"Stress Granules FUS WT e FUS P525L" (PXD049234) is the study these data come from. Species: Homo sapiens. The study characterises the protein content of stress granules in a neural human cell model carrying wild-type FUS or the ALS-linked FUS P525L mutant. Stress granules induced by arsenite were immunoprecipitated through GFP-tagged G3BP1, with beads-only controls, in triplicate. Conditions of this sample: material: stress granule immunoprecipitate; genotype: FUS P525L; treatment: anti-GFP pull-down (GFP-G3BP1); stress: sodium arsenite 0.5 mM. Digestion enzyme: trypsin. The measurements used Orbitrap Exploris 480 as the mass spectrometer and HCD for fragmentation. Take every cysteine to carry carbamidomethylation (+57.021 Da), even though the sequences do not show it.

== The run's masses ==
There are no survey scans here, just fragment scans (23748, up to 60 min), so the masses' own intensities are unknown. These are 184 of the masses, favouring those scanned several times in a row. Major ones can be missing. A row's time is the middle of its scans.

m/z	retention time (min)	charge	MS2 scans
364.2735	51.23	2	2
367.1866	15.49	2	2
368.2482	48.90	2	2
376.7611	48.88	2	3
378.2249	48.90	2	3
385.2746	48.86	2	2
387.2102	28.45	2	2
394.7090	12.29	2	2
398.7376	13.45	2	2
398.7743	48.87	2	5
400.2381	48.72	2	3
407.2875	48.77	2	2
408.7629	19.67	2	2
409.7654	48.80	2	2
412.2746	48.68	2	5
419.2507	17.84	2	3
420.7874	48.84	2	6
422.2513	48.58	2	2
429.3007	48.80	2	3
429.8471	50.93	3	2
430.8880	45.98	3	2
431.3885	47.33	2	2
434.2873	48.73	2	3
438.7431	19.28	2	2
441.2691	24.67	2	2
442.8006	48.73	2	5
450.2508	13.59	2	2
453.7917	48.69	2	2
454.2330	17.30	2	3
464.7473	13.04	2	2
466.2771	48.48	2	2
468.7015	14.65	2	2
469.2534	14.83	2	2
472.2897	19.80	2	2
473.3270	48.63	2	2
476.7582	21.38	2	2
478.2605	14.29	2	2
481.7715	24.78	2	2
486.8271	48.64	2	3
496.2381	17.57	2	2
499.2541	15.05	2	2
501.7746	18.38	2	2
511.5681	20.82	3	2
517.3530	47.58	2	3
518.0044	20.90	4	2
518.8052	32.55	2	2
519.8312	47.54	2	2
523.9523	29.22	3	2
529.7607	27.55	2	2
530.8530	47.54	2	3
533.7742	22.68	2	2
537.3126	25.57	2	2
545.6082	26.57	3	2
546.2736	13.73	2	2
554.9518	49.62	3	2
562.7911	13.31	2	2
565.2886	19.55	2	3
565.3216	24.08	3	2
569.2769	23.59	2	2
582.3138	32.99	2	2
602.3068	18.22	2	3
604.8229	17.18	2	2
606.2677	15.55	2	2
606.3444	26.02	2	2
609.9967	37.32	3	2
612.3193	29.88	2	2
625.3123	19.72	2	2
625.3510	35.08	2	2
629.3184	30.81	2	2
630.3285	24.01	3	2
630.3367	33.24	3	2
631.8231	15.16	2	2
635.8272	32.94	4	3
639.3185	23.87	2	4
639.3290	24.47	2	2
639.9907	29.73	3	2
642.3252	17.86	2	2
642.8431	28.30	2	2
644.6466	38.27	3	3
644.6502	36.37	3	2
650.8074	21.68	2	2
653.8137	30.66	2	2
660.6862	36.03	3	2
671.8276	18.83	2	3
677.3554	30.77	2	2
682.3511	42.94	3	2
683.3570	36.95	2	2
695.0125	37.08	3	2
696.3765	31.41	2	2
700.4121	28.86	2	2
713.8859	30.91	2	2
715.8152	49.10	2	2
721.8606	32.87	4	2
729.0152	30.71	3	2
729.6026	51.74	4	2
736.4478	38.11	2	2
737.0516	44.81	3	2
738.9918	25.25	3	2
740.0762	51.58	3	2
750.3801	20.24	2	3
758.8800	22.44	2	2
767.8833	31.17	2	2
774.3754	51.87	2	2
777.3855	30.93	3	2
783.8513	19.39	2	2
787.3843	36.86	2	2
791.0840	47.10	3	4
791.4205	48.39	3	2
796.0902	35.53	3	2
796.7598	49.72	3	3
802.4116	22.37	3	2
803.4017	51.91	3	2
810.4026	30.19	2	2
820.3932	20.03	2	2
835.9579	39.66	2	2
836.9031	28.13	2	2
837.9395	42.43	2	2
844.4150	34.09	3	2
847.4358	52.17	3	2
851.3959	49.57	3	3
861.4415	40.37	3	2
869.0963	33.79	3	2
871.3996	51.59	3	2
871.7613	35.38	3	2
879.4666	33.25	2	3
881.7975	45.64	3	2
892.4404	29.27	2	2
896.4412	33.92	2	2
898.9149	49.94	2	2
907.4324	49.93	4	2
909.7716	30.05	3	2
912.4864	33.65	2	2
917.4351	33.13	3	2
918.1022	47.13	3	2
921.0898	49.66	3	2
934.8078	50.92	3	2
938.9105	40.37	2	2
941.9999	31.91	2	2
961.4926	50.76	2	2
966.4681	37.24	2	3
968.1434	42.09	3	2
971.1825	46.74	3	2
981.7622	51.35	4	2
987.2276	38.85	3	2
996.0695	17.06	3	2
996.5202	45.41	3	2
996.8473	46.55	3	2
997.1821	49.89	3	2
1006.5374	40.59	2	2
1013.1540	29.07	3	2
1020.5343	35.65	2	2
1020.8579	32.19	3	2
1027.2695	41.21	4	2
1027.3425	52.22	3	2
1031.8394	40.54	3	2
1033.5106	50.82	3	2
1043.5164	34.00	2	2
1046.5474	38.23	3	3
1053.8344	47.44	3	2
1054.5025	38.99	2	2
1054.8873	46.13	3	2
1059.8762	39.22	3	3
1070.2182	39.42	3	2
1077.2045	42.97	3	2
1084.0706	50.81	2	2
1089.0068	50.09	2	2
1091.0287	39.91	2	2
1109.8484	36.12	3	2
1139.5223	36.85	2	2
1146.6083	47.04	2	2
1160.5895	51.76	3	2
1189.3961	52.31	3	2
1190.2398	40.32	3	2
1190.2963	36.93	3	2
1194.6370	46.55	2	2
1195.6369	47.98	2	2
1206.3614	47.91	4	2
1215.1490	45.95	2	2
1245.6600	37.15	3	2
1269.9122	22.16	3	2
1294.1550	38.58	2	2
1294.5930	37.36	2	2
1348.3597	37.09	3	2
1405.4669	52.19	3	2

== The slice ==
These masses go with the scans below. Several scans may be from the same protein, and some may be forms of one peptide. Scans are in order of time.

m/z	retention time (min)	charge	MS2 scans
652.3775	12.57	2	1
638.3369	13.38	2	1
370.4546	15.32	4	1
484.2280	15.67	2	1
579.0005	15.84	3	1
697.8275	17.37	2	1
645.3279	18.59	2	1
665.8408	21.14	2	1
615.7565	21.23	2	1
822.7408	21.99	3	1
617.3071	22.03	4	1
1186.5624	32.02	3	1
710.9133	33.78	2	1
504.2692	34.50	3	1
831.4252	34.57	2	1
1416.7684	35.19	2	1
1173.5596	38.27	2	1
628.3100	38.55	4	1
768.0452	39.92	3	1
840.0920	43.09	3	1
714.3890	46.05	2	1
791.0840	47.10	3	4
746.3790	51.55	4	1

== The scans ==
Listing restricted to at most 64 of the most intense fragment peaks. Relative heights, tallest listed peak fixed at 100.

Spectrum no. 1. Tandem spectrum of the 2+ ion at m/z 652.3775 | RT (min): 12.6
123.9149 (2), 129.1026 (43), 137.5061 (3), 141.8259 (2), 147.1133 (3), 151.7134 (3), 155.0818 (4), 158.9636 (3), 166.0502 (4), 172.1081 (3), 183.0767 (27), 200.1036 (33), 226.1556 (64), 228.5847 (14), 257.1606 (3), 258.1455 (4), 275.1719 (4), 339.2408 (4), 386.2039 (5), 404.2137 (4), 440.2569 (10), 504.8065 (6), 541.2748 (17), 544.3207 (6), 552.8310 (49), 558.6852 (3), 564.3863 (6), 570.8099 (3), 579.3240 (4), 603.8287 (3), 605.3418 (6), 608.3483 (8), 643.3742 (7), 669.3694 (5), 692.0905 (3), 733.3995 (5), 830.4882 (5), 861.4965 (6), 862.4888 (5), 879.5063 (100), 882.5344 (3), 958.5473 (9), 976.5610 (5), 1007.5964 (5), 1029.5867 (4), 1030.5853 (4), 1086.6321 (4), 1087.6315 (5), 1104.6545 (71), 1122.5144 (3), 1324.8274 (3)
Best match: AQPKPLKHEQK - 99%
Protein: FMR1-interacting protein NUFIP2 (NUFIP2, Q7Z417)
Assignments: y7 879.5063, y9 1104.6545, int PK 226.1556, y9^2+ 552.8310, y1-H2O 129.1026, b2 200.1036, b2-NH3 183.0767, y4 541.2748, y7^2+ 440.2569, y10-NH3^2+ 608.3483, precursor-H2O^2+ 643.3742, y9-NH3^2+ 544.3207, y7-H2O 861.4965, int PLKHE 605.3418, int PKPLK 564.3863, y9-NH3 1087.6315, y8 1007.5964, int PLKHEQ 733.3995, y5 669.3694, y3-H2O 386.2039, y2-NH3 258.1455, b10^2+ 579.3240, y3 404.2137, b9 iso1 1030.5853, y2 275.1719, int KPL 339.2408, b9 1029.5867, b10-NH3^2+ 570.8099, y2-H2O 257.1606, y1 147.1133, b8-H2O 882.5344, a2 172.1081

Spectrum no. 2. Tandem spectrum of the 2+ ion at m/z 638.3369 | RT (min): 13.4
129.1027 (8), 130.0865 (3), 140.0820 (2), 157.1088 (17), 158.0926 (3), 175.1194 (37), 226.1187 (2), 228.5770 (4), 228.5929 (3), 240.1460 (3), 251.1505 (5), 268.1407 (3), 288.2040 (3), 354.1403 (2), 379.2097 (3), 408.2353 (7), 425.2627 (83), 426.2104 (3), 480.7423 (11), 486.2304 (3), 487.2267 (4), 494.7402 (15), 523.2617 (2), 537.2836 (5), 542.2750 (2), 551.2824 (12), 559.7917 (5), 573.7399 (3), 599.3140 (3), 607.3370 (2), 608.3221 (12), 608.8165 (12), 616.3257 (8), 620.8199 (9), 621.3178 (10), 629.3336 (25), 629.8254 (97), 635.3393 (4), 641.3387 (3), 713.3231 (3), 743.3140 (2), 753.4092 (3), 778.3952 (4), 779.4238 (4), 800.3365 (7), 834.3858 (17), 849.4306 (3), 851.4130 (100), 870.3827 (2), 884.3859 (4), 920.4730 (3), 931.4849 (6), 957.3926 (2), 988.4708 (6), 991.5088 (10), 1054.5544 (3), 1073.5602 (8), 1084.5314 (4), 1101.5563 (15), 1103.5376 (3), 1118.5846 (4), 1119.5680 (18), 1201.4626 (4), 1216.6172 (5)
Best match: RQAAAHTDHLR - 99%
Protein: MICOS complex subunit MIC60 (IMMT, Q16891)
Assignments: b8 851.4130, precursor-NH3^2+ 629.8254, y3 425.2627, y1 175.1194, precursor-H2O^2+ 629.3336, y10 1119.5680, y1-H2O 157.1088, b8-NH3 834.3858, b10 1101.5563, b9^2+ 494.7402, b10^2+ 551.2824, y9 991.5088, a10 1073.5602, y3-NH3 408.2353, b9 988.4708, int HL 251.1505, b6 635.3393, y6 778.3952, b10-NH3 1084.5314, b2-NH3 268.1407, y8 920.4730, y5 641.3387, b8^2+ 426.2104, y7 849.4306, y2 288.2040, y1-NH3 158.0926, b9-NH3^2+ 486.2304, b10-H2O^2+ 542.2750, int HTD 354.1403, y4-NH3 523.2617

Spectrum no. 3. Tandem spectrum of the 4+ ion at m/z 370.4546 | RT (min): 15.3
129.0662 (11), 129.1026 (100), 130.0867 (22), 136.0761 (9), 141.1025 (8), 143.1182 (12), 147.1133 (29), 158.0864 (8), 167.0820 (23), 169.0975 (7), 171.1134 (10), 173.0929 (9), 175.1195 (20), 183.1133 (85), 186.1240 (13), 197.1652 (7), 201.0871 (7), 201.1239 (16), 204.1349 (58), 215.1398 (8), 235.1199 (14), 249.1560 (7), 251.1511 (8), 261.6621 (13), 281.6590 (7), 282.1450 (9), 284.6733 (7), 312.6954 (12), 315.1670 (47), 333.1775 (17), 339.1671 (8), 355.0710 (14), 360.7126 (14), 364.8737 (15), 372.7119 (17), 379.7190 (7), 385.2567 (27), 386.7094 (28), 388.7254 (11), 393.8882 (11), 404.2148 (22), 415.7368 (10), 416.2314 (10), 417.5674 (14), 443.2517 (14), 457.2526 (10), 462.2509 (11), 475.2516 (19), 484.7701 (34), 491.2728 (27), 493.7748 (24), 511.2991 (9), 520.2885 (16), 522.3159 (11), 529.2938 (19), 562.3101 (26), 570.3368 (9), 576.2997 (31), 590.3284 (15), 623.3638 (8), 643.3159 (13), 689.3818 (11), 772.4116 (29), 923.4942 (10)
Best match: EVAGAKPHITAAEGK - 99%
Protein: MICOS complex subunit MIC60 (IMMT, Q16891)
Assignments: y1-H2O 129.1026, y2 204.1349, y3-H2O 315.1670, y6 576.2997, y1 147.1133, b8-H2O 772.4116, b8-H2O^2+ 386.7094, b10-H2O^2+ 493.7748, y1-NH3 130.0867, y4 404.2148, b11-H2O^2+ 529.2938, y5 475.2516, y3 333.1775, a2 201.1239, int PHITA 520.2885, y12^2+ 590.3284, int PH 235.1199, b9-H2O^2+ 443.2517, y13^3+ 417.5674, y2-H2O 186.1240, int VA-CO 143.1182, int AG 129.0662, y9^2+ 462.2509, y7 689.3818, y12^3+ 393.8882, int VA 171.1134, y9 923.4942, b3-H2O 282.1450, int TA 173.0929, int IT 215.1398, y3-H2O^2+ 158.0864, b4-H2O 339.1671, int HI 251.1511, int AE 201.0871

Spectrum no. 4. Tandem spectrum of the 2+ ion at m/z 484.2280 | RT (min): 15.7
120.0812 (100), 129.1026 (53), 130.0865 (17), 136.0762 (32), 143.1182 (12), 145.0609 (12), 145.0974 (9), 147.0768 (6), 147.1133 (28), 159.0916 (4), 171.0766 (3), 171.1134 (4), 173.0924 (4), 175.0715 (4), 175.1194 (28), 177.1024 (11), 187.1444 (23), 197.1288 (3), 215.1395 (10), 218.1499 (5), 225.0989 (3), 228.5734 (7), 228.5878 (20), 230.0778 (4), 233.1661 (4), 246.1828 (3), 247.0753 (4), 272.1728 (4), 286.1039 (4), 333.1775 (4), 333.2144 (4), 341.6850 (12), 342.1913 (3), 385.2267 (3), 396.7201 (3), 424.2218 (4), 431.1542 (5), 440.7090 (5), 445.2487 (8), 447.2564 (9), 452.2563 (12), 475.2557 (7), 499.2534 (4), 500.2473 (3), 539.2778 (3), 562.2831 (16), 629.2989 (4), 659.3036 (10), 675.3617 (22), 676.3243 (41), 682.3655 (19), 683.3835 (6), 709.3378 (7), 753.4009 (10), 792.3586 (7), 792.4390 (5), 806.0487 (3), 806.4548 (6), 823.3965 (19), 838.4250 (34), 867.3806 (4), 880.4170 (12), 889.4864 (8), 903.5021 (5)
Best match: SGFNDNSVK - 99%
Protein: 5'-3' exoribonuclease 1 (XRN1, Q8IZH2)
Assignments: immonium F 120.0812, y1-H2O 129.1026, y6 676.3243, y1 147.1133, y7 823.3965, y1-NH3 130.0865, y5 562.2831, y8 880.4170, b2 145.0609, y6-NH3 659.3036, y4 447.2564, int NDNS 431.1542, y8^2+ 440.7090, y3 333.2144, y2 246.1828

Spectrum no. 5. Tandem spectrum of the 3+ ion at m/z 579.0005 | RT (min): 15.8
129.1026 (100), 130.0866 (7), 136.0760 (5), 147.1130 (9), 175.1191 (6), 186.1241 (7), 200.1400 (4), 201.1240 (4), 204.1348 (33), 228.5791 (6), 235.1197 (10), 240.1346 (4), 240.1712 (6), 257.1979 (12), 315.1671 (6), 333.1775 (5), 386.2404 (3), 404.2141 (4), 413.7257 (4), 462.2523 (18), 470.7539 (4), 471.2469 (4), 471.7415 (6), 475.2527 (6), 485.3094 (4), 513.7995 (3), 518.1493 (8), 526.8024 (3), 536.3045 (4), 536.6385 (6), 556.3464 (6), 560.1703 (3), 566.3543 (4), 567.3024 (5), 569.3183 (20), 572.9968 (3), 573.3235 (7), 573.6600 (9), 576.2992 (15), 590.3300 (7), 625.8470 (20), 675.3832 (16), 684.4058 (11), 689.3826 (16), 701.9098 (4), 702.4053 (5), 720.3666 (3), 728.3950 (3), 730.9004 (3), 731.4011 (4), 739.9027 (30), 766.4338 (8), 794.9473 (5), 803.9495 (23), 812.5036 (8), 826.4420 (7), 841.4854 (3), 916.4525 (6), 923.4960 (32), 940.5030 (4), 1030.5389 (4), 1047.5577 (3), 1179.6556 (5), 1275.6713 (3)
Relative to scan 3, the neutral mass is about 256.19 Da heavier. Recurring here: that scan's y3, y4, y5, y6, y7, y9, y9^2+ and y12^2+.
Best match: KKEVAGAKPHITAAEGK - 99%
Protein: MICOS complex subunit MIC60 (IMMT, Q16891)
Assignments: b2^2+ 129.1026, y2 204.1348, y9 923.4960, y15^2+ 739.9027, y16^2+ 803.9495, y13^2+ 625.8470, y9^2+ 462.2523, y7 689.3826, y14^2+ 675.3832, y6 576.2992, b2 257.1979, b7 684.4058, int PH 235.1197, precursor-NH3^3+ iso1 573.6600, y1 147.1130, b8 812.5036, b15^2+ 766.4338, precursor-NH3^3+ 573.3235, y2-H2O 186.1241, y8 826.4420, y12^2+ 590.3300, y1-NH3 130.0866, y16^3+ iso1 536.6385, y5 475.2527, b2-NH3 240.1712, y3-H2O 315.1671, b5 556.3464, y3 333.1775, y12 1179.6556, b14^2+ iso1 702.4053, b16^2+ 794.9473, b14^2+ 701.9098, int AK 200.1400, y16^3+ 536.3045, b4 485.3094, y8^2+ 413.7257, y4 404.2141, y15-H2O^2+ iso1 731.4011, b3 386.2404, precursor-H2O^3+ 572.9968, y15-H2O^2+ 730.9004

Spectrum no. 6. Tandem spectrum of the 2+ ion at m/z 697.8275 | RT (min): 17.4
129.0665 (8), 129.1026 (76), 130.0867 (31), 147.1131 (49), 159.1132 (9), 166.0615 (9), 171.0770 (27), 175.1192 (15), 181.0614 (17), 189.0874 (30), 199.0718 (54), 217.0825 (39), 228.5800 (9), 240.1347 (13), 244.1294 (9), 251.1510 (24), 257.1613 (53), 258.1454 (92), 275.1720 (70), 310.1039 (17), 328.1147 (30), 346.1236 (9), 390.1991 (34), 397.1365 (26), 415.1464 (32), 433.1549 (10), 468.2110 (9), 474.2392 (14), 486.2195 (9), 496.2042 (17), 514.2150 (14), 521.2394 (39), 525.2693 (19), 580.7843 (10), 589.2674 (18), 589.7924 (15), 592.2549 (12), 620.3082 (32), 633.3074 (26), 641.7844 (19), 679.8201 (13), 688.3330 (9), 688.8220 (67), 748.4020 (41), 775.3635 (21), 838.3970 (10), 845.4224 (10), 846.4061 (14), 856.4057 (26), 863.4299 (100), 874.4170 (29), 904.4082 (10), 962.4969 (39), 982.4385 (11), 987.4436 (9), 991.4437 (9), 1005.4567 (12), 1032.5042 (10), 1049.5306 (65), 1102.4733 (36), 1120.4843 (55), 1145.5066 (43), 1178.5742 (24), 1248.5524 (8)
Best match: ESESVDKVMDQK - 99%
Protein: Heterogeneous nuclear ribonucleoprotein D0 (HNRNPD, Q14103)
Assignments: y7 863.4299, y2-NH3 258.1454, y1-H2O 129.1026, y2 275.1720, precursor-H2O^2+ 688.8220, y9 1049.5306, b10 1120.4843, b2-H2O 199.0718, y2-H2O 257.1613, y1 147.1131, y6 748.4020, y4 521.2394, y8 962.4969, b2 217.0825, b10-H2O 1102.4733, y3 390.1991, b4-H2O 415.1464, y5 620.3082, y1-NH3 130.0867, a2 189.0874, b3-H2O 328.1147, b8 874.4170, y11^2+ 633.3074, b8-H2O 856.4057, y10 1178.5742, y9^2+ 525.2693, y10^2+ 589.7924, int DKVM 474.2392, b5-H2O 514.2150, y7-NH3 846.4061, b9 1005.4567, y10-H2O^2+ 580.7843, b4 433.1549, y9-NH3 1032.5042, y7-H2O 845.4224, b3 346.1236, int DK 244.1294, b9-H2O 987.4436, b11 1248.5524

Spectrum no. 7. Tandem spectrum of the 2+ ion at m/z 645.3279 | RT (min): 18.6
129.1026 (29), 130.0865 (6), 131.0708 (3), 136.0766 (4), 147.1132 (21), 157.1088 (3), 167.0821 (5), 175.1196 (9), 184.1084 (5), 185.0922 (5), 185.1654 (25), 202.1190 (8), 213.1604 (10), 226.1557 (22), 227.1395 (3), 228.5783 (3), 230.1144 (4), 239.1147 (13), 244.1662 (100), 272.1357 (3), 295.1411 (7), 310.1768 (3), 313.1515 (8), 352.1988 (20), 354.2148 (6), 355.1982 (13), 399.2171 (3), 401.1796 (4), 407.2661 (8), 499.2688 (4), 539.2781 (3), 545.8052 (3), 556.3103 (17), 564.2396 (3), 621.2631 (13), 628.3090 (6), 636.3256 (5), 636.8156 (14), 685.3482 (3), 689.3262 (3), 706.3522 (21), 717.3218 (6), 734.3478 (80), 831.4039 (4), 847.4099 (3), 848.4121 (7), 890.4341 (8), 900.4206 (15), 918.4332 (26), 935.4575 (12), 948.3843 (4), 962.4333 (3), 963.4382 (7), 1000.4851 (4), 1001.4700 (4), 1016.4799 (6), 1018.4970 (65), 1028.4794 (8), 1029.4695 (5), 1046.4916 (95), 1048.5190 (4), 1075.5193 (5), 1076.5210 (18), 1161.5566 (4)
Best match: RDEYGLPSQPK - 99%
Protein: 5'-3' exoribonuclease 1 (XRN1, Q8IZH2)
Assignments: y2 244.1662, b9 1046.4916, b6 734.3478, a9 1018.4970, y1-H2O 129.1026, b8 918.4332, y2-H2O 226.1557, a6 706.3522, y1 147.1132, y5 556.3103, b8-H2O 900.4206, precursor-NH3^2+ 636.8156, b5 621.2631, y3-NH3 355.1982, int PSQ 313.1515, a8 890.4341, b9-H2O 1028.4794, int PSQ-H2O 295.1411, y3-H2O 354.2148, y1-NH3 130.0865, b6-NH3 717.3218, b9-NH3 1029.4695, int PS-H2O 167.0821, int PS 185.0922, precursor-H2O^2+ 636.3256, b3 401.1796, immonium Y 136.0766, b7 831.4039, b2 272.1357, y5-NH3 539.2781, b4 564.2396, y2-NH3 227.1395

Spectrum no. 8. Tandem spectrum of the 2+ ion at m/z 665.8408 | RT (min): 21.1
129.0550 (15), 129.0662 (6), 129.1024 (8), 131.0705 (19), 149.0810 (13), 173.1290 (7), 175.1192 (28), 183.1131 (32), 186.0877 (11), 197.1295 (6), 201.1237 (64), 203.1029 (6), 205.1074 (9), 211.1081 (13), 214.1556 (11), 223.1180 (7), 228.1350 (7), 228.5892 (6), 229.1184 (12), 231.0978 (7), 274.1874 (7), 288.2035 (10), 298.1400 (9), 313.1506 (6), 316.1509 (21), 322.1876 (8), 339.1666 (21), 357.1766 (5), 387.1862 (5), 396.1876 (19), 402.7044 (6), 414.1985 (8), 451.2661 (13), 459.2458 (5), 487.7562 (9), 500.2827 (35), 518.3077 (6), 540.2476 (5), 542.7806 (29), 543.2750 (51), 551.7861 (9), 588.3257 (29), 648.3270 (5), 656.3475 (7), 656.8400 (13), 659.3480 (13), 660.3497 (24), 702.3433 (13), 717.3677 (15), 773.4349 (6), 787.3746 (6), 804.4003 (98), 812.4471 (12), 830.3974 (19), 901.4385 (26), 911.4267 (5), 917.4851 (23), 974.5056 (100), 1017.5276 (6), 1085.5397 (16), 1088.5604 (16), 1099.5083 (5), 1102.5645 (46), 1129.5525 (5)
Best match: EVQGISEHYLR - 99%
Protein: 5'-3' exoribonuclease 1 (XRN1, Q8IZH2)
Assignments: y8 974.5056, y6 804.4003, a2 201.1237, y9-NH3^2+ 543.2750, y9 1102.5645, y4 588.3257, y9-H2O^2+ 542.7806, y1 175.1192, y7 917.4851, b3-H2O 339.1666, b4-H2O 396.1876, y9-NH3 1085.5397, y5 717.3677, b2-H2O 211.1081, y3 451.2661, precursor-H2O^2+ 656.8400, b2 229.1184, int QG 186.0877, y2 288.2035, y9^2+ 551.7861, y8^2+ 487.7562, b4 414.1985, int VQ 228.1350, y6^2+ 402.7044, y6-NH3 787.3746, int GISE 387.1862, b3 357.1766, y7^2+ 459.2458

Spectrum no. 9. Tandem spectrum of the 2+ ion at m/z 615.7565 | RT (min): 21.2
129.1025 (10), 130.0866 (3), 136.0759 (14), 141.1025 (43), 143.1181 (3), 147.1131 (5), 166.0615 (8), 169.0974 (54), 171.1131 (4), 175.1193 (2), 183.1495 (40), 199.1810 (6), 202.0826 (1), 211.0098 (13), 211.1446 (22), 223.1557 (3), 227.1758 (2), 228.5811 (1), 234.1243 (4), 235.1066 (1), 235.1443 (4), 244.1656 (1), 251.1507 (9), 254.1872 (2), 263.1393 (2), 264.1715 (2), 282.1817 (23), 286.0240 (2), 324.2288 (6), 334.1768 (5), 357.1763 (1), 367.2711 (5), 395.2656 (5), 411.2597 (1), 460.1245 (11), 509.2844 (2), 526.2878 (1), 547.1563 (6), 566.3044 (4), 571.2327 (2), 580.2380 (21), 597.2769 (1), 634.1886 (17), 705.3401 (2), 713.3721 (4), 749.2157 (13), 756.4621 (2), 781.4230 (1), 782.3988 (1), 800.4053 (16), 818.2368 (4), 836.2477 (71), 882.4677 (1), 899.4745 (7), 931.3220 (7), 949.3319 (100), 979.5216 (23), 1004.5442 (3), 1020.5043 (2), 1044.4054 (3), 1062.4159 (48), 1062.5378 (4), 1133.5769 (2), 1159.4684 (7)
Best match: unassigned

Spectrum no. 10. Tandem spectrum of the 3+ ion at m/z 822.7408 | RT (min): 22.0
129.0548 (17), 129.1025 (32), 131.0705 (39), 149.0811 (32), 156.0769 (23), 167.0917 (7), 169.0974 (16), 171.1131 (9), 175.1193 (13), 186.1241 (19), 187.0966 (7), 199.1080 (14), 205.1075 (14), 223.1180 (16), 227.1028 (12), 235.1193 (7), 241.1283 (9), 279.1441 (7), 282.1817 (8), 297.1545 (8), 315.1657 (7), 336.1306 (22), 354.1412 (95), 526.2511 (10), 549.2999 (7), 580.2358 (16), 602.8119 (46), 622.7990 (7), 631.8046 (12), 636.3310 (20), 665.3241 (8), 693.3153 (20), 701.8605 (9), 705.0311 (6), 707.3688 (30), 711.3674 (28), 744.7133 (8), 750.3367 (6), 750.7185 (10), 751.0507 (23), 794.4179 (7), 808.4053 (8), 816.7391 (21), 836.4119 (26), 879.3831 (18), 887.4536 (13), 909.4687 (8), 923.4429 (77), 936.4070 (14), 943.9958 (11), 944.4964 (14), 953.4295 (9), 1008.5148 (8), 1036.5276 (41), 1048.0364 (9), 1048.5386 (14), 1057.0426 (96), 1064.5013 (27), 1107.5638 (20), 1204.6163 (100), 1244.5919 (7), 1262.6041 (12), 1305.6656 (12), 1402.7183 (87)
Best match: TDHPEIGEGKPTPALSEASSSSIR - 99%
Protein: a variant or close relative of MICOS complex subunit MIC60 (IMMT, Q16891)
Assignments: y12 1204.6163, y21^2+ 1057.0426, b3 354.1412, y14 1402.7183, y9 923.4429, y12^2+ 602.8119, y10 1036.5276, y7 707.3688, b10 1064.5013, y8 836.4119, y22^3+ iso1 751.0507, b3-H2O 336.1306, precursor-H2O^3+ 816.7391, b6 693.3153, y6 636.3310, y11 1107.5638, int GK 186.1241, b8 879.3831, int PA 169.0974, b5 580.2358, y19^2+ iso1 944.4964, b9 936.4070, y21-NH3^2+ 1048.5386, int PT 199.1080, y18^2+ 887.4536, y1 175.1193, b12 1262.6041, b12^2+ 631.8046, int PE 227.1028, y13 1305.6656, y19^2+ 943.9958, y22^3+ 750.7185, int PEIGE 526.2511, y14^2+ 701.8605, int IG 171.1131, y21-H2O^2+ 1048.0364, int EGK-H2O 297.1545, a6 665.3241, y20^2+ 1008.5148, int PAL 282.1817, int HP 235.1193, y16^2+ 794.4179, y5 549.2999, int EGK 315.1657, b12-H2O 1244.5919, b12-H2O^2+ 622.7990, b7 750.3367, y21^3+ 705.0311

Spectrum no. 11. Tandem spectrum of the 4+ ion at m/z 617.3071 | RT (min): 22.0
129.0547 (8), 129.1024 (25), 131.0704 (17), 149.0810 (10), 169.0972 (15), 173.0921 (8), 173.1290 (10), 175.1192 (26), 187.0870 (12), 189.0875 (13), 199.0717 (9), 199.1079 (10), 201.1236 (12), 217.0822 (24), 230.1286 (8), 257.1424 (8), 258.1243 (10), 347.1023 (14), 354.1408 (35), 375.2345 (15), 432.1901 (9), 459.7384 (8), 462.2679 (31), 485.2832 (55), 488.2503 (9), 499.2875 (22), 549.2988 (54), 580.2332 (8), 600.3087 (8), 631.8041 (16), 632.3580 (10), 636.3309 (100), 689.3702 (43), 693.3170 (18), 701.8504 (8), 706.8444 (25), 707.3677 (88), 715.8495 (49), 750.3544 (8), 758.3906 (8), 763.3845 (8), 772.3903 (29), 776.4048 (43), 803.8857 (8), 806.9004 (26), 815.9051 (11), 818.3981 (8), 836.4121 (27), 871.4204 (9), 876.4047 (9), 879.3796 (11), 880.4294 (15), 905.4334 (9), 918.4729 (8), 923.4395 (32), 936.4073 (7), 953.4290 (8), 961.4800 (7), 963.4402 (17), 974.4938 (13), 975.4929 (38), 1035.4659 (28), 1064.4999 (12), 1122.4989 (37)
The same neutral mass as scan 10, in a different charge state and at about the same time. The peaks in common include that scan's b10, b12^2+, y1, y5, y6, y7, y8 and y9.
Best match: TDHPEIGEGKPTPALSEASSSSIR - 99%
Protein: a variant or close relative of MICOS complex subunit MIC60 (IMMT, Q16891)
Assignments: y6 636.3309, y7 707.3677, y5 549.2988, b14^2+ 715.8495, b3 354.1408, y9 923.4395, y4 462.2679, b15^2+ 772.3903, y8 836.4121, y1 175.1192, b16-H2O^2+ 806.9004, b14-H2O^2+ 706.8444, b2 217.0822, b6 693.3170, b12^2+ 631.8041, y3 375.2345, b17^2+ 880.4294, int PA 169.0972, a2 189.0875, int LS 201.1236, b10 1064.4999, b16^2+ 815.9051, b8 879.3796, int LS-CO 173.1290, int PT 199.1079, b2-H2O 199.0717, y9-H2O 905.4334, b17-H2O^2+ 871.4204, b15-H2O^2+ 763.3845, y8-H2O 818.3981, b5 580.2332, b9 936.4073

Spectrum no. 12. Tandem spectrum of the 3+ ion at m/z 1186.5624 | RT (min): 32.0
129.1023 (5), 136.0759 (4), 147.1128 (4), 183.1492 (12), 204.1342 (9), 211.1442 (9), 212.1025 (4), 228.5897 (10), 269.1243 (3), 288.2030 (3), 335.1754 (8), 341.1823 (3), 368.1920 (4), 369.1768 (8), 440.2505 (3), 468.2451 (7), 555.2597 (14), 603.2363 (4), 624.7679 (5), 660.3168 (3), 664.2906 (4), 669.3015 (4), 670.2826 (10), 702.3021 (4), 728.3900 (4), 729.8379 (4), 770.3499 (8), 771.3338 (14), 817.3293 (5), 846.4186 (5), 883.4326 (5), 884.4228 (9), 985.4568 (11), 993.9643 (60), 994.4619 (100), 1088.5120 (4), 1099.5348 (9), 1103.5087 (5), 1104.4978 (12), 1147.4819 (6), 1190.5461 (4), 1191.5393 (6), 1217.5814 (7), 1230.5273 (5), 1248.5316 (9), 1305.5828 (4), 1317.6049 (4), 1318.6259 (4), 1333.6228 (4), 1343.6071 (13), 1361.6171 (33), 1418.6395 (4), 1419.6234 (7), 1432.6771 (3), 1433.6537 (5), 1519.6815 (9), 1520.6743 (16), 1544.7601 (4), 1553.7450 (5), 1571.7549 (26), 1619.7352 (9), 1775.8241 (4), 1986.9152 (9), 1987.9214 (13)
Best match: SGENQSVDKSDTIPIPNGVVTNNSGYITN(deam)GYMGK - 95%
Protein: FMR1-interacting protein NUFIP2 (NUFIP2, Q7Z417)
Assignments: y19^2+ iso1 994.4619, y19^2+ 993.9643, b13 1361.6171, b15 1571.7549, y14 1520.6743, y5 555.2597, y7 771.3338, b13-H2O 1343.6071, y19 iso1 1987.9214, y10 1104.4978, int IP-CO 183.1492, y19-NH3^2+ 985.4568, y6 670.2826, b12 1248.5316, y8 884.4228, y15 1619.7352, y19 1986.9152, int IP 211.1442, y2 204.1342, y3 335.1754, y13 1419.6234, b11 1147.4819, y11 1191.5393, b8 817.3293, b12-H2O 1230.5273, b15-H2O 1553.7450, y1-H2O 129.1023, b12^2+ 624.7679, y1 147.1128, a13 1333.6228, y17 1775.8241, y12 1305.5828, int PNGV 368.1920, b6 603.2363, b14^2+ 729.8379, b7 702.3021, int PN 212.1025, immonium Y 136.0759, int PNG 269.1243

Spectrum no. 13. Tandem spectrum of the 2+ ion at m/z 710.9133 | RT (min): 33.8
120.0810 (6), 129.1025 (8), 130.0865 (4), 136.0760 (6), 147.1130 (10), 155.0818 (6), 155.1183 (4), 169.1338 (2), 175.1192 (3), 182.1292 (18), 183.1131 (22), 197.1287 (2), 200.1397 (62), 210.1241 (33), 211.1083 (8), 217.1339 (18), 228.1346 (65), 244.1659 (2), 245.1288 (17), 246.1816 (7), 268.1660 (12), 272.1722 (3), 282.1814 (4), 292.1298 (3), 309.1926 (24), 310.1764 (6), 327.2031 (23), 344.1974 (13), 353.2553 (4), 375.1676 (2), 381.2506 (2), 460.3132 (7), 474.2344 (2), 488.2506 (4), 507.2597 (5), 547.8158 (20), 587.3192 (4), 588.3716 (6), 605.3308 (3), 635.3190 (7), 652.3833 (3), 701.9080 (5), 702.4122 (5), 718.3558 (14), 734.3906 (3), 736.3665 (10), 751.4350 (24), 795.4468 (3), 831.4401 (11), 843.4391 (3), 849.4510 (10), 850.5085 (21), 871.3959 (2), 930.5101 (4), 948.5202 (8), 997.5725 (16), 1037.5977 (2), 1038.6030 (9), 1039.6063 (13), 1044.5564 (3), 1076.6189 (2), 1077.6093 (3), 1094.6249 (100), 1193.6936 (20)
Best match: QVVPFVYQTIVK - 99%
Protein: 5'-3' exoribonuclease 1 (XRN1, Q8IZH2)
Assignments: y9 1094.6249, b2 228.1346, a2 200.1397, b2-H2O 210.1241, y6 751.4350, b3-H2O 309.1926, b3 327.2031, y7 850.5085, y10 1193.6936, y9^2+ 547.8158, int PF-CO 217.1339, int PF 245.1288, y8 997.5725, int VPF 344.1974, y1 147.1130, int PFVYQT 736.3665, y1-H2O 129.1025, b2-NH3 211.1083, y4 460.3132, int PFVYQ 635.3190, y2 246.1816, y5 588.3716, immonium F 120.0810, b3-NH3 310.1764, immonium Y 136.0760, precursor-H2O^2+ iso1 702.4122, int PFVY 507.2597, precursor-H2O^2+ 701.9080, y1-NH3 130.0865, int YQ 292.1298, b9-H2O 1044.5564, b6-H2O 652.3833, int VP 197.1287, y9-H2O 1076.6189, int VP-CO 169.1338

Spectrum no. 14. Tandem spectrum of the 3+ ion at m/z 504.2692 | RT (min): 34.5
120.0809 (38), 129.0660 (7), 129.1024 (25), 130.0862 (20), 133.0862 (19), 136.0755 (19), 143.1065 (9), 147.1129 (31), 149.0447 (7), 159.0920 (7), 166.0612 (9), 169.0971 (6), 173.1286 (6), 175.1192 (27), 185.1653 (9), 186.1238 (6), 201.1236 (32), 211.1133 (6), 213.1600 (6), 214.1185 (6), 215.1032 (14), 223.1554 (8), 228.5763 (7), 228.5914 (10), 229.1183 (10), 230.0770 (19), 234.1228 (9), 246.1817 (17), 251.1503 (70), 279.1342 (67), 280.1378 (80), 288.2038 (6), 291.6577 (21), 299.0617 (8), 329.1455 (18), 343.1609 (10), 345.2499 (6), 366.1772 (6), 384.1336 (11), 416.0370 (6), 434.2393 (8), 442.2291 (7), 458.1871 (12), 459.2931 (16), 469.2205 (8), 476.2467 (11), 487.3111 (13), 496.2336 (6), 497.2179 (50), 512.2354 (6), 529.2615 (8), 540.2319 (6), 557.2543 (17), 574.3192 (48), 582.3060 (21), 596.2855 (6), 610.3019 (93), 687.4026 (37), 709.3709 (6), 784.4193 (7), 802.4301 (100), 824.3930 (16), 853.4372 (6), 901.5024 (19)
Best match: LHN(deam)MIVDLDNVVK - 99%
Protein: MICOS complex subunit MIC60 (IMMT, Q16891)
Assignments: y7 802.4301, b5 610.3019, b2 251.1503, b4 497.2179, y5 574.3192, y6 687.4026, int DL-CO 201.1236, y1 147.1129, y1-H2O 129.1024, a5 582.3060, y1-NH3 130.0862, int DN 230.0770, y8 901.5024, int DNV 329.1455, y2 246.1817, y4 459.2931, b7 824.3930, int VD 215.1032, int DLDN 458.1871, int HN(deam)M 384.1336, int LDN 343.1609, int DL 229.1183, int IV-CO 185.1653, a2 223.1554, a4 469.2205, int LDNV 442.2291, y7-H2O 784.4193, int NV 214.1185, b3 366.1772, int NV-CO 186.1238, y3^2+ 173.1286, b6 709.3709, y3 345.2499, int IV 213.1600

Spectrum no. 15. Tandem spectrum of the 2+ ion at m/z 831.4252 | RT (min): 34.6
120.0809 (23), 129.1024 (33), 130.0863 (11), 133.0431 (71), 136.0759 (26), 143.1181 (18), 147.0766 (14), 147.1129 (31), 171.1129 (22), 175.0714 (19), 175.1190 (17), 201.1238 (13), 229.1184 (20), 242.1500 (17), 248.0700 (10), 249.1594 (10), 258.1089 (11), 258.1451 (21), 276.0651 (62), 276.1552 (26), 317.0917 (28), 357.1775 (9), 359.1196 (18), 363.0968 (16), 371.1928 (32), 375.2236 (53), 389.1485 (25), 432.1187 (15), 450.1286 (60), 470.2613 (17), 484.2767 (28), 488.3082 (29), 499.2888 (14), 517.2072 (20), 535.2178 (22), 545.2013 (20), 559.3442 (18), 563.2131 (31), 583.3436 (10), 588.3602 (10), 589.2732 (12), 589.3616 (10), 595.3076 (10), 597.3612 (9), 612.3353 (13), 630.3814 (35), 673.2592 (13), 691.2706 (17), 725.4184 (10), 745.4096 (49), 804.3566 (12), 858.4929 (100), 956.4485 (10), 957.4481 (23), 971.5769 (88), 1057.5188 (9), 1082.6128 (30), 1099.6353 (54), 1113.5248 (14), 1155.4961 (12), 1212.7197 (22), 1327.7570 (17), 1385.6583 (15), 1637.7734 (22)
Best match: SSCDLQILDAAIVEK - 99%
Protein: 5'-3' exoribonuclease 1 (XRN1, Q8IZH2)
Assignments: y8 858.4929, y9 971.5769, immonium C(cam) 133.0431, int CD 276.0651, b4 450.1286, y10 1099.6353, y3 375.2236, y7 745.4096, y6 630.3814, y1-H2O 129.1024, int LDAA 371.1928, y1 147.1129, b5 563.2131, y10-NH3 1082.6128, y4 488.3082, b3-H2O 317.0917, y2 276.1552, int CDL 389.1485, a5 535.2178, y11 1212.7197, y2-H2O 258.1451, int DL 229.1184, int CDLQ 517.2072, b5-H2O 545.2013, b2 175.0714, y5 559.3442, y12 1327.7570, int DLQI 470.2613, b6 691.2706, int LQ 242.1500, int SCD 363.0968, b4-H2O 432.1187, a2 147.0766, int DL-CO 201.1238, b6-H2O 673.2592, b7 804.3566, int DAA 258.1089, y1-NH3 130.0863, int SC 248.0700, int DLQ 357.1775

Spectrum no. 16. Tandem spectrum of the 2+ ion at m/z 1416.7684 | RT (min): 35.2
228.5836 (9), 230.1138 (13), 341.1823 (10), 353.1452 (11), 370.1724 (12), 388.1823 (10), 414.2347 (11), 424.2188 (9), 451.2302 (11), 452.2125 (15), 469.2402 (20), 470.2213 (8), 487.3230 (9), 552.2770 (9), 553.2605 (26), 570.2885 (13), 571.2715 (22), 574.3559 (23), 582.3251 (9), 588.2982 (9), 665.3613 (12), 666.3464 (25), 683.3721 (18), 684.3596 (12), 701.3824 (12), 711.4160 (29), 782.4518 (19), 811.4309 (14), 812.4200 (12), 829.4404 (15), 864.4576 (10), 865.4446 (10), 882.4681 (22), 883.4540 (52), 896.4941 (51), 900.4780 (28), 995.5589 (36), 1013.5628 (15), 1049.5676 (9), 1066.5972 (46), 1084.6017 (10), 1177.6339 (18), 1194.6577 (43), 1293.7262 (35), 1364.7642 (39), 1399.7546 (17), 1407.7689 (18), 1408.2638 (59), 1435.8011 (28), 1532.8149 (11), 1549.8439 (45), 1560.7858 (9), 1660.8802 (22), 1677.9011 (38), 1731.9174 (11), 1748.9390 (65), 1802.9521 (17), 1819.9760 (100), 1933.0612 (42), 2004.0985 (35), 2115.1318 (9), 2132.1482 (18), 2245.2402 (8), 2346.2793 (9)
Best match: QTASVTLQAIAAQNAAVQAVNAHSNILK - 99%
Protein: MICOS complex subunit MIC60 (IMMT, Q16891)
Assignments: y18 1819.9760, y17 1748.9390, precursor-NH3^2+ 1408.2638, b9-NH3 883.4540, y8 896.4941, y10 1066.5972, y15 1549.8439, y11 1194.6577, y19 1933.0612, y13 1364.7642, y16 1677.9011, y9 995.5589, y12 1293.7262, y20 2004.0985, y6 711.4160, b9 900.4780, y14 1435.8011, y5 574.3559, y16-NH3 1660.8802, b9-H2O 882.4681, b6-NH3 571.2715, b5-H2O 469.2402, y7 782.4518, precursor-H2O^2+ 1407.7689, y11-NH3 1177.6339, b7-H2O 683.3721, y21 2132.1482, y18-NH3 1802.9521, b10 1013.5628, b8 829.4404, b8-H2O 811.4309, b2 230.1138, b6-H2O 570.2885, b4-H2O 370.1724, b7-NH3 684.3596, b7 701.3824, b8-NH3 812.4200, int TLQA 414.2347, y15-NH3 1532.8149, y17-NH3 1731.9174, b4 388.1823, b11 1084.6017, b6 588.2982, y21-NH3 2115.1318, y10-NH3 1049.5676, y23 2346.2793, y4 487.3230, b5-NH3 470.2213, y22 2245.2402

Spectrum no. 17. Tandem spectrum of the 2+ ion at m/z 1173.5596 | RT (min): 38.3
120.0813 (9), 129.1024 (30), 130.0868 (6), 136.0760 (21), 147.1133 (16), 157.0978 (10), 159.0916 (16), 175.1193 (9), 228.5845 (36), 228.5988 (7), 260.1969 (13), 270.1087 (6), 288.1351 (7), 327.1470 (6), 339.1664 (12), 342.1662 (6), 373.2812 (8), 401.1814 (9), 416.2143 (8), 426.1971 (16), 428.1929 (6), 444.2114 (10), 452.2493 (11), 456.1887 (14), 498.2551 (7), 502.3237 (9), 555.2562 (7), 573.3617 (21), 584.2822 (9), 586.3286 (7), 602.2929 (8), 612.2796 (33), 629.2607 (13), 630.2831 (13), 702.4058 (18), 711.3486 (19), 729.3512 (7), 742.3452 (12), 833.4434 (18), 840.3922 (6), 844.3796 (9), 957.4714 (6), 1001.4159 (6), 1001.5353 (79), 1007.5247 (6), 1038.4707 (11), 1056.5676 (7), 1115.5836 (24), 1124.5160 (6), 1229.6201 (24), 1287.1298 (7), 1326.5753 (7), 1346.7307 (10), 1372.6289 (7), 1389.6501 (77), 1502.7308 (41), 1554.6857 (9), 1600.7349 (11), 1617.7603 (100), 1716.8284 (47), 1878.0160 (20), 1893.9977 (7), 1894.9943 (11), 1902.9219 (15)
Best match: GVEGTWVDICNNPAMEAEILK - 99%
Protein: Long-chain-fatty-acid--CoA ligase 4 (ACSL4, O60488)
Assignments: y14 1617.7603, y9 1001.5353, y12 1389.6501, y15 1716.8284, y13 1502.7308, b6-H2O 612.2796, a2 129.1024, y11 1229.6201, y10 1115.5836, y5 573.3617, b7-H2O 711.3486, y7 833.4434, y6 702.4058, b5-H2O 426.1971, y1 147.1133, immonium W 159.0916, y16 1902.9219, b6 630.2831, int PAMEAE 629.2607, y2 260.1969, y14-NH3 1600.7349, b5 444.2114, b2 157.0978, int WVD 401.1814, y4 502.3237, b8 844.3796, y3 373.2812, a5 416.2143, a6 602.2929, y12-NH3 1372.6289, int TW 288.1351, b7 729.3512, y1-NH3 130.0868, b9 957.4714

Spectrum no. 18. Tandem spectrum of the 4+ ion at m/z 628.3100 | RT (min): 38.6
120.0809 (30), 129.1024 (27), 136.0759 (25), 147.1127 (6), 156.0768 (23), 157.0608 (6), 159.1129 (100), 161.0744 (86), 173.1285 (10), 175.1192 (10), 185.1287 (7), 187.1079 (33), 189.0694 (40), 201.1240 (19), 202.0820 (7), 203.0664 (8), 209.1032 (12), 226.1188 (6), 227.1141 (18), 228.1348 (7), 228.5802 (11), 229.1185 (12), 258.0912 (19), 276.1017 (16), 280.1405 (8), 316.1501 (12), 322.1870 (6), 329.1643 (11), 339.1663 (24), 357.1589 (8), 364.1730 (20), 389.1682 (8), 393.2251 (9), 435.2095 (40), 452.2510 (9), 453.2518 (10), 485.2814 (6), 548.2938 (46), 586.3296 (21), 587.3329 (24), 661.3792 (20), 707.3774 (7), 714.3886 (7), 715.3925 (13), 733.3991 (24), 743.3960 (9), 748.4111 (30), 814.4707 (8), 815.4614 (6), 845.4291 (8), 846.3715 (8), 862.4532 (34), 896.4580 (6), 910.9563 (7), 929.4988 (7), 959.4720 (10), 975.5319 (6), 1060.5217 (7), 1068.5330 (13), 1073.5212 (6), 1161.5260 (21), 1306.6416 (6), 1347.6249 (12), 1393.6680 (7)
Best match: GMSVSDLADKLSTDDLNSLIAHAH - 99%
Protein: MICOS complex subunit MIC60 (IMMT, Q16891)
Assignments: int SV-CO 159.1129, a2 161.0744, y5 548.2938, b2 189.0694, y4 435.2095, y8 862.4532, int SV 187.1079, y7 748.4111, y1 156.0768, y6 661.3792, y3 364.1730, int LS 201.1240, b3-H2O 258.0912, y2 227.1141, b3 276.1017, y20^2+ 1068.5330, y2-H2O 209.1032, int DL 229.1185, int SDL 316.1501, int LS-CO 173.1285, int IAHA 393.2251, int SVSD 389.1682, b4-H2O 357.1589, int SD 203.0664, int AHA 280.1405, y8-NH3 845.4291, y13 1393.6680, int NS 202.0820, int LA 185.1287, int LN 228.1348, y17^2+ 910.9563, int IAH 322.1870, y12 1306.6416, y9 975.5319

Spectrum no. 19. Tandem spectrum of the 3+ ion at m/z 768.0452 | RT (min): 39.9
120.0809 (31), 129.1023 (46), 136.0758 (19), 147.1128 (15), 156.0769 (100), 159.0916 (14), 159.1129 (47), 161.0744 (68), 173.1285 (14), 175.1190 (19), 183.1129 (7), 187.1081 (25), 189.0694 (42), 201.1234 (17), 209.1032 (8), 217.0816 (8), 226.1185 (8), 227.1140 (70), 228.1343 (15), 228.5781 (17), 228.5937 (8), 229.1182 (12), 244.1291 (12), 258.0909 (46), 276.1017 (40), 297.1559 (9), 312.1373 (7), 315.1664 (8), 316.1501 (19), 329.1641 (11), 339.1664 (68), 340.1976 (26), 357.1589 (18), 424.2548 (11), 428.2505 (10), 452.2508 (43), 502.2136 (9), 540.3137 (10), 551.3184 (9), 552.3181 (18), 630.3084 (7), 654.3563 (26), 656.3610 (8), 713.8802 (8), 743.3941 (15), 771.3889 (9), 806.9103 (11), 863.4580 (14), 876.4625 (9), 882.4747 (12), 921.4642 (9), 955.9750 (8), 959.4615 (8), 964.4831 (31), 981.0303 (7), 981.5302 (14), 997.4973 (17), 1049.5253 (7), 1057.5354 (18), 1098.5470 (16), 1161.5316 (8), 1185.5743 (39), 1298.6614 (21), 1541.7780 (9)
Relative to scan 18, the neutral mass is about 208.10 Da lighter. The peaks in common include that scan's b2, b3, y1 and y2. Shifted by that mass: that scan's y5 to 340.1976 (y3 here), y7 to 540.3137 (y5 here), y8 to 654.3563 (y6 here), y12 to 1098.5470 (y10 here), y13 to 1185.5743 (y11 here).
Best match: GMSVSDLADKLSTDDLNSLIAH - 99%
Protein: MICOS complex subunit MIC60 (IMMT, Q16891)
Assignments: y1 156.0769, y2 227.1140, a2 161.0744, int SV-CO 159.1129, b3-H2O 258.0909, b2 189.0694, b3 276.1017, y11 1185.5743, y18^2+ 964.4831, y3 340.1976, y6 654.3563, int SV 187.1081, y12 1298.6614, int SDL 316.1501, b4-H2O 357.1589, y20^2+ 1057.5354, int LS 201.1234, y9 997.4973, y10 1098.5470, int LN 228.1343, y16^2+ 863.4580, int LS-CO 173.1285, int DL 229.1182, int DK 244.1291, y8 882.4747, y15^2+ 806.9103, y5 540.3137, int LADK 428.2505, y14 1541.7780, y14^2+ 771.3889, int ADK 315.1664, y13^2+ 713.8802, y18-NH3^2+ 955.9750, y2-H2O 209.1032, int TD 217.0816, int LS-H2O 183.1129

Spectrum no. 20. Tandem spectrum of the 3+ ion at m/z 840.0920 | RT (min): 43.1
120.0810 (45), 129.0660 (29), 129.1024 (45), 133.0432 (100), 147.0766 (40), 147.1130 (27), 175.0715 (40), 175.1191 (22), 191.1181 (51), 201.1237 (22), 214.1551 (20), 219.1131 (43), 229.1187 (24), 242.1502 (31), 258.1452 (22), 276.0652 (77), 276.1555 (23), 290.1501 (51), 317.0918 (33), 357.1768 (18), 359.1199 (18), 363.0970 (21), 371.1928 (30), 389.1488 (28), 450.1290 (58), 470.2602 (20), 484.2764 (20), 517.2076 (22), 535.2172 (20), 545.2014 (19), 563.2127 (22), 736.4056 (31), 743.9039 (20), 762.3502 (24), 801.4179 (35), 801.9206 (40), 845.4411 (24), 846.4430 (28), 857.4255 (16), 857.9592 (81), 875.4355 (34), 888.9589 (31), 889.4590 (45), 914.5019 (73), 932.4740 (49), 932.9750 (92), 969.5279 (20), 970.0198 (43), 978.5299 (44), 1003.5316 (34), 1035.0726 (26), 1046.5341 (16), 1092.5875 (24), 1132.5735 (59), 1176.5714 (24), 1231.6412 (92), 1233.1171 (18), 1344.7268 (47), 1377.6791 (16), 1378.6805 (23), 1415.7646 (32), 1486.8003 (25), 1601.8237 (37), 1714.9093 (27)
Relative to scan 15, the neutral mass is about 856.42 Da heavier. Recurring here: scan 15's b2, b4, b5, y1 and y2. Shifted by that mass: scan 15's y3 to 1231.6412 (y10 here), y4 to 1344.7268 (y11 here), y5 to 1415.7646 (y12 here), y6 to 1486.8003 (y13 here), y7 to 1601.8237 (y14 here).
Best match: SSCDLQILDAAIVEKIEEEVEK - 99%
Protein: 5'-3' exoribonuclease 1 (XRN1, Q8IZH2)
Assignments: immonium C(cam) 133.0432, y10 1231.6412, y15^2+ 857.9592, int CD 276.0652, y16^2+ 914.5019, y9 1132.5735, b4 450.1290, y11 1344.7268, y1-H2O 129.1024, y17^2+ 978.5299, y17-NH3^2+ 970.0198, a2 147.0766, y14^2+ iso1 801.9206, b2 175.0715, y14 1601.8237, y14^2+ 801.4179, y7 875.4355, y8 1003.5316, b3-H2O 317.0918, y12 1415.7646, int LQ 242.1502, int LDAA 371.1928, int CDL 389.1488, y15 1714.9093, y1 147.1130, y18^2+ 1035.0726, y13 1486.8003, int DL 229.1187, y19^2+ 1092.5875, y6 762.3502, y2 276.1555, b5 563.2127, int CDLQ 517.2076, y2-H2O 258.1452, int DL-CO 201.1237, int SCD 363.0970, int LQ-CO 214.1551, y17-H2O^2+ 969.5279, y13^2+ 743.9039, int DLQI 470.2602, a5 535.2172, b5-H2O 545.2014, int DLQ 357.1768, y7-H2O 857.4255

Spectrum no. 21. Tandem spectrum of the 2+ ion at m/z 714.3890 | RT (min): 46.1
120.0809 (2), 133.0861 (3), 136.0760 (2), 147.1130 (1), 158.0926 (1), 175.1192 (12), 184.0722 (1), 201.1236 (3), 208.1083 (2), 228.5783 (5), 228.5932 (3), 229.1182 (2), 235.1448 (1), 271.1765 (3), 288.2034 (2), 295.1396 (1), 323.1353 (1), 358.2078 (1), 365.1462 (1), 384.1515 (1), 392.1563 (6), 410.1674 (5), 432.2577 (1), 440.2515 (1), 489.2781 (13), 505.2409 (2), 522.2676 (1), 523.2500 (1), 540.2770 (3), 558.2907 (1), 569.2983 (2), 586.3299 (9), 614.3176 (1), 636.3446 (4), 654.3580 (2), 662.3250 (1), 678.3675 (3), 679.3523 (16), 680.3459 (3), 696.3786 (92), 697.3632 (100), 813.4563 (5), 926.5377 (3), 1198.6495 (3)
Best match: unknown

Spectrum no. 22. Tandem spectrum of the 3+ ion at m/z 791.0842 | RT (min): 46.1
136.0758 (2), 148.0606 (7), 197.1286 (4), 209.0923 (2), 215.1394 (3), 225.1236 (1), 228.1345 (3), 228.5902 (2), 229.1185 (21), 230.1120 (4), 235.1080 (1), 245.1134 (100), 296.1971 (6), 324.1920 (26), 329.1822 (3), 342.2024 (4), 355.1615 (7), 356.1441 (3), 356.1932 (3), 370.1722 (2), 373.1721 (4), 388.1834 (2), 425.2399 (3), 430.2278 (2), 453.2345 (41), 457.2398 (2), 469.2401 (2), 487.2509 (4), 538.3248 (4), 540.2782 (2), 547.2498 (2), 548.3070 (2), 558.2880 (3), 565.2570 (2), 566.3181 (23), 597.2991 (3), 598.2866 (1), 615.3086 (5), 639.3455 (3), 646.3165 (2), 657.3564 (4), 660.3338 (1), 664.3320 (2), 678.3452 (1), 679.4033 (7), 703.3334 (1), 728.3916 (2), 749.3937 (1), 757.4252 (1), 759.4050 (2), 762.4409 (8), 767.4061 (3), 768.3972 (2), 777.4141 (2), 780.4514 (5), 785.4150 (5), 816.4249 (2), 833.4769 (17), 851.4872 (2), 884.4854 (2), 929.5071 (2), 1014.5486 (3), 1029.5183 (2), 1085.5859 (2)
Best match: (pyro)-QIVEILTAYASAVGIGTTQVQPE - 99%
Protein: MICOS complex subunit MIC60 (IMMT, Q16891)
Assignments: y2 245.1134, b4 453.2345, b3 324.1920, b5 566.3181, int VE 229.1185, b8-H2O 833.4769, b7-H2O 762.4409, b6 679.4033, y1 148.0606, y3-H2O 355.1615, a3 296.1971, precursor-NH3^3+ 785.4150, b7 780.4514, a5 538.3248, a2 197.1286, int TQ 230.1120, y3 373.1721, int IVE 342.2024, int QV 228.1345, int TQV 329.1822, int LT 215.1394, b9 1014.5486, y3-NH3 356.1441, int QVQ 356.1932, a4 425.2399, immonium Y 136.0758, b10 1085.5859, int TQVQ 457.2398, int GTTQ 388.1834, b8 851.4872, int TTQV 430.2278, y10 1029.5183, b5-H2O 548.3070, int AY 235.1080, b2 225.1236

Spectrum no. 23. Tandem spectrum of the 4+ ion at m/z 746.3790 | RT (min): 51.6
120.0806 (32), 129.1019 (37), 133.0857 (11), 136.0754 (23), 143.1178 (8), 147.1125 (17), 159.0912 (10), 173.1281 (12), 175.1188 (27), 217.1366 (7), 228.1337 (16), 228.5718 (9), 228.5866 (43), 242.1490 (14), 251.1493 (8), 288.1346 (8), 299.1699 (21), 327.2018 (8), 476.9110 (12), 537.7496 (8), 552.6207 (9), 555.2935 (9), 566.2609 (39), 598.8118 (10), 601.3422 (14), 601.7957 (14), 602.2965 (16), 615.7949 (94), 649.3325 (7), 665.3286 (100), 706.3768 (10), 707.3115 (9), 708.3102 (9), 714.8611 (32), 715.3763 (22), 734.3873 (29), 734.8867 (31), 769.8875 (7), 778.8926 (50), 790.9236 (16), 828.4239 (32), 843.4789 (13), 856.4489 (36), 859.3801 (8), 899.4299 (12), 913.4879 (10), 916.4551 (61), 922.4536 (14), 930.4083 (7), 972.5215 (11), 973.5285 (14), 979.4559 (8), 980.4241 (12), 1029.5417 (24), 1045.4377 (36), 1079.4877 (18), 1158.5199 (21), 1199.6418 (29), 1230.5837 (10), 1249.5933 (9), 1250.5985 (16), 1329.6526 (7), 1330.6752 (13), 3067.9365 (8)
Best match: HCLYGLDADLIMLGLTSHEAHFSLLR - 98%
Protein: 5'-3' exoribonuclease 1 (XRN1, Q8IZH2)
Assignments: b9 1045.4377, y15^2+ 856.4489, immonium F 120.0806, y13^2+ iso1 734.8867, y13^2+ 734.3873, y1 175.1188, immonium Y 136.0754, b10 1158.5199, y14^2+ 790.9236, y7 843.4789, y8 972.5215, y10^2+ 598.8118, y9^2+ 555.2935, b7 859.3801, y11^2+ 649.3325, b8 930.4083
Probable co-eluting peptide: HVDAHATLNDGVVVQVMGLLSNNNQALR (4+, m/z 747.14): y5 601.3422, y6 715.3763, y8 916.4551, y9 1029.5417, y11 1199.6418, b12 1230.5837, b13 1329.6526, y12 1330.6752

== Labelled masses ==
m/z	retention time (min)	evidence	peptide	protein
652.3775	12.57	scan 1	AQPKPLKHEQK	NUFIP2
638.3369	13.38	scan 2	RQAAAHTDHLR	IMMT
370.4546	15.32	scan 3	EVAGAKPHITAAEGK	IMMT
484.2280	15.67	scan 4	SGFNDNSVK	XRN1
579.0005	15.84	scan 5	KKEVAGAKPHITAAEGK	IMMT
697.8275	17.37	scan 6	ESESVDKVMDQK	HNRNPD
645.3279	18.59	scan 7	RDEYGLPSQPK	XRN1
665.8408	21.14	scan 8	EVQGISEHYLR	XRN1
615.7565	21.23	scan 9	unlabelled	-
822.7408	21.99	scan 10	TDHPEIGEGKPTPALSEASSSSIR	a variant or close relative of IMMT
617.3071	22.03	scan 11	TDHPEIGEGKPTPALSEASSSSIR	a variant or close relative of IMMT
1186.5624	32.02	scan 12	SGENQSVDKSDTIPIPNGVVTNNSGYITN(deam)GYMGK	NUFIP2
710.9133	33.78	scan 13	QVVPFVYQTIVK	XRN1
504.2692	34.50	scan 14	LHN(deam)MIVDLDNVVK	IMMT
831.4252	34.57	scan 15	SSCDLQILDAAIVEK	XRN1
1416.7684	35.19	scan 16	QTASVTLQAIAAQNAAVQAVNAHSNILK	IMMT
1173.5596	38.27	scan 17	GVEGTWVDICNNPAMEAEILK	ACSL4
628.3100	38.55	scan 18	GMSVSDLADKLSTDDLNSLIAHAH	IMMT
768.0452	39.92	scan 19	GMSVSDLADKLSTDDLNSLIAH	IMMT
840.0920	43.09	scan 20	SSCDLQILDAAIVEKIEEEVEK	XRN1
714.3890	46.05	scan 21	unlabelled	-
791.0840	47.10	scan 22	(pyro)-QIVEILTAYASAVGIGTTQVQPE	IMMT
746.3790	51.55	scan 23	HCLYGLDADLIMLGLTSHEAHFSLLR	XRN1

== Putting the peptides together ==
- Scans 1 and 12: 2 peptides of FMR1-interacting protein NUFIP2 (NUFIP2, Q7Z417). These scans cover residues 68-78 and 172-205 of its 695 residues.
- Scans 2, 3, 5, 10, 11, 14, 16, 18, 19 and 22: 9 peptides of MICOS complex subunit MIC60 (IMMT, Q16891) or of its close relatives.
- Scans 4, 7, 8, 13, 15, 20 and 23: 7 peptides of 5'-3' exoribonuclease 1 (XRN1, Q8IZH2). These scans cover residues 200-225, 773-783, 823-834, 1045-1066, 1273-1281 and 1391-1401 of its 1706 residues.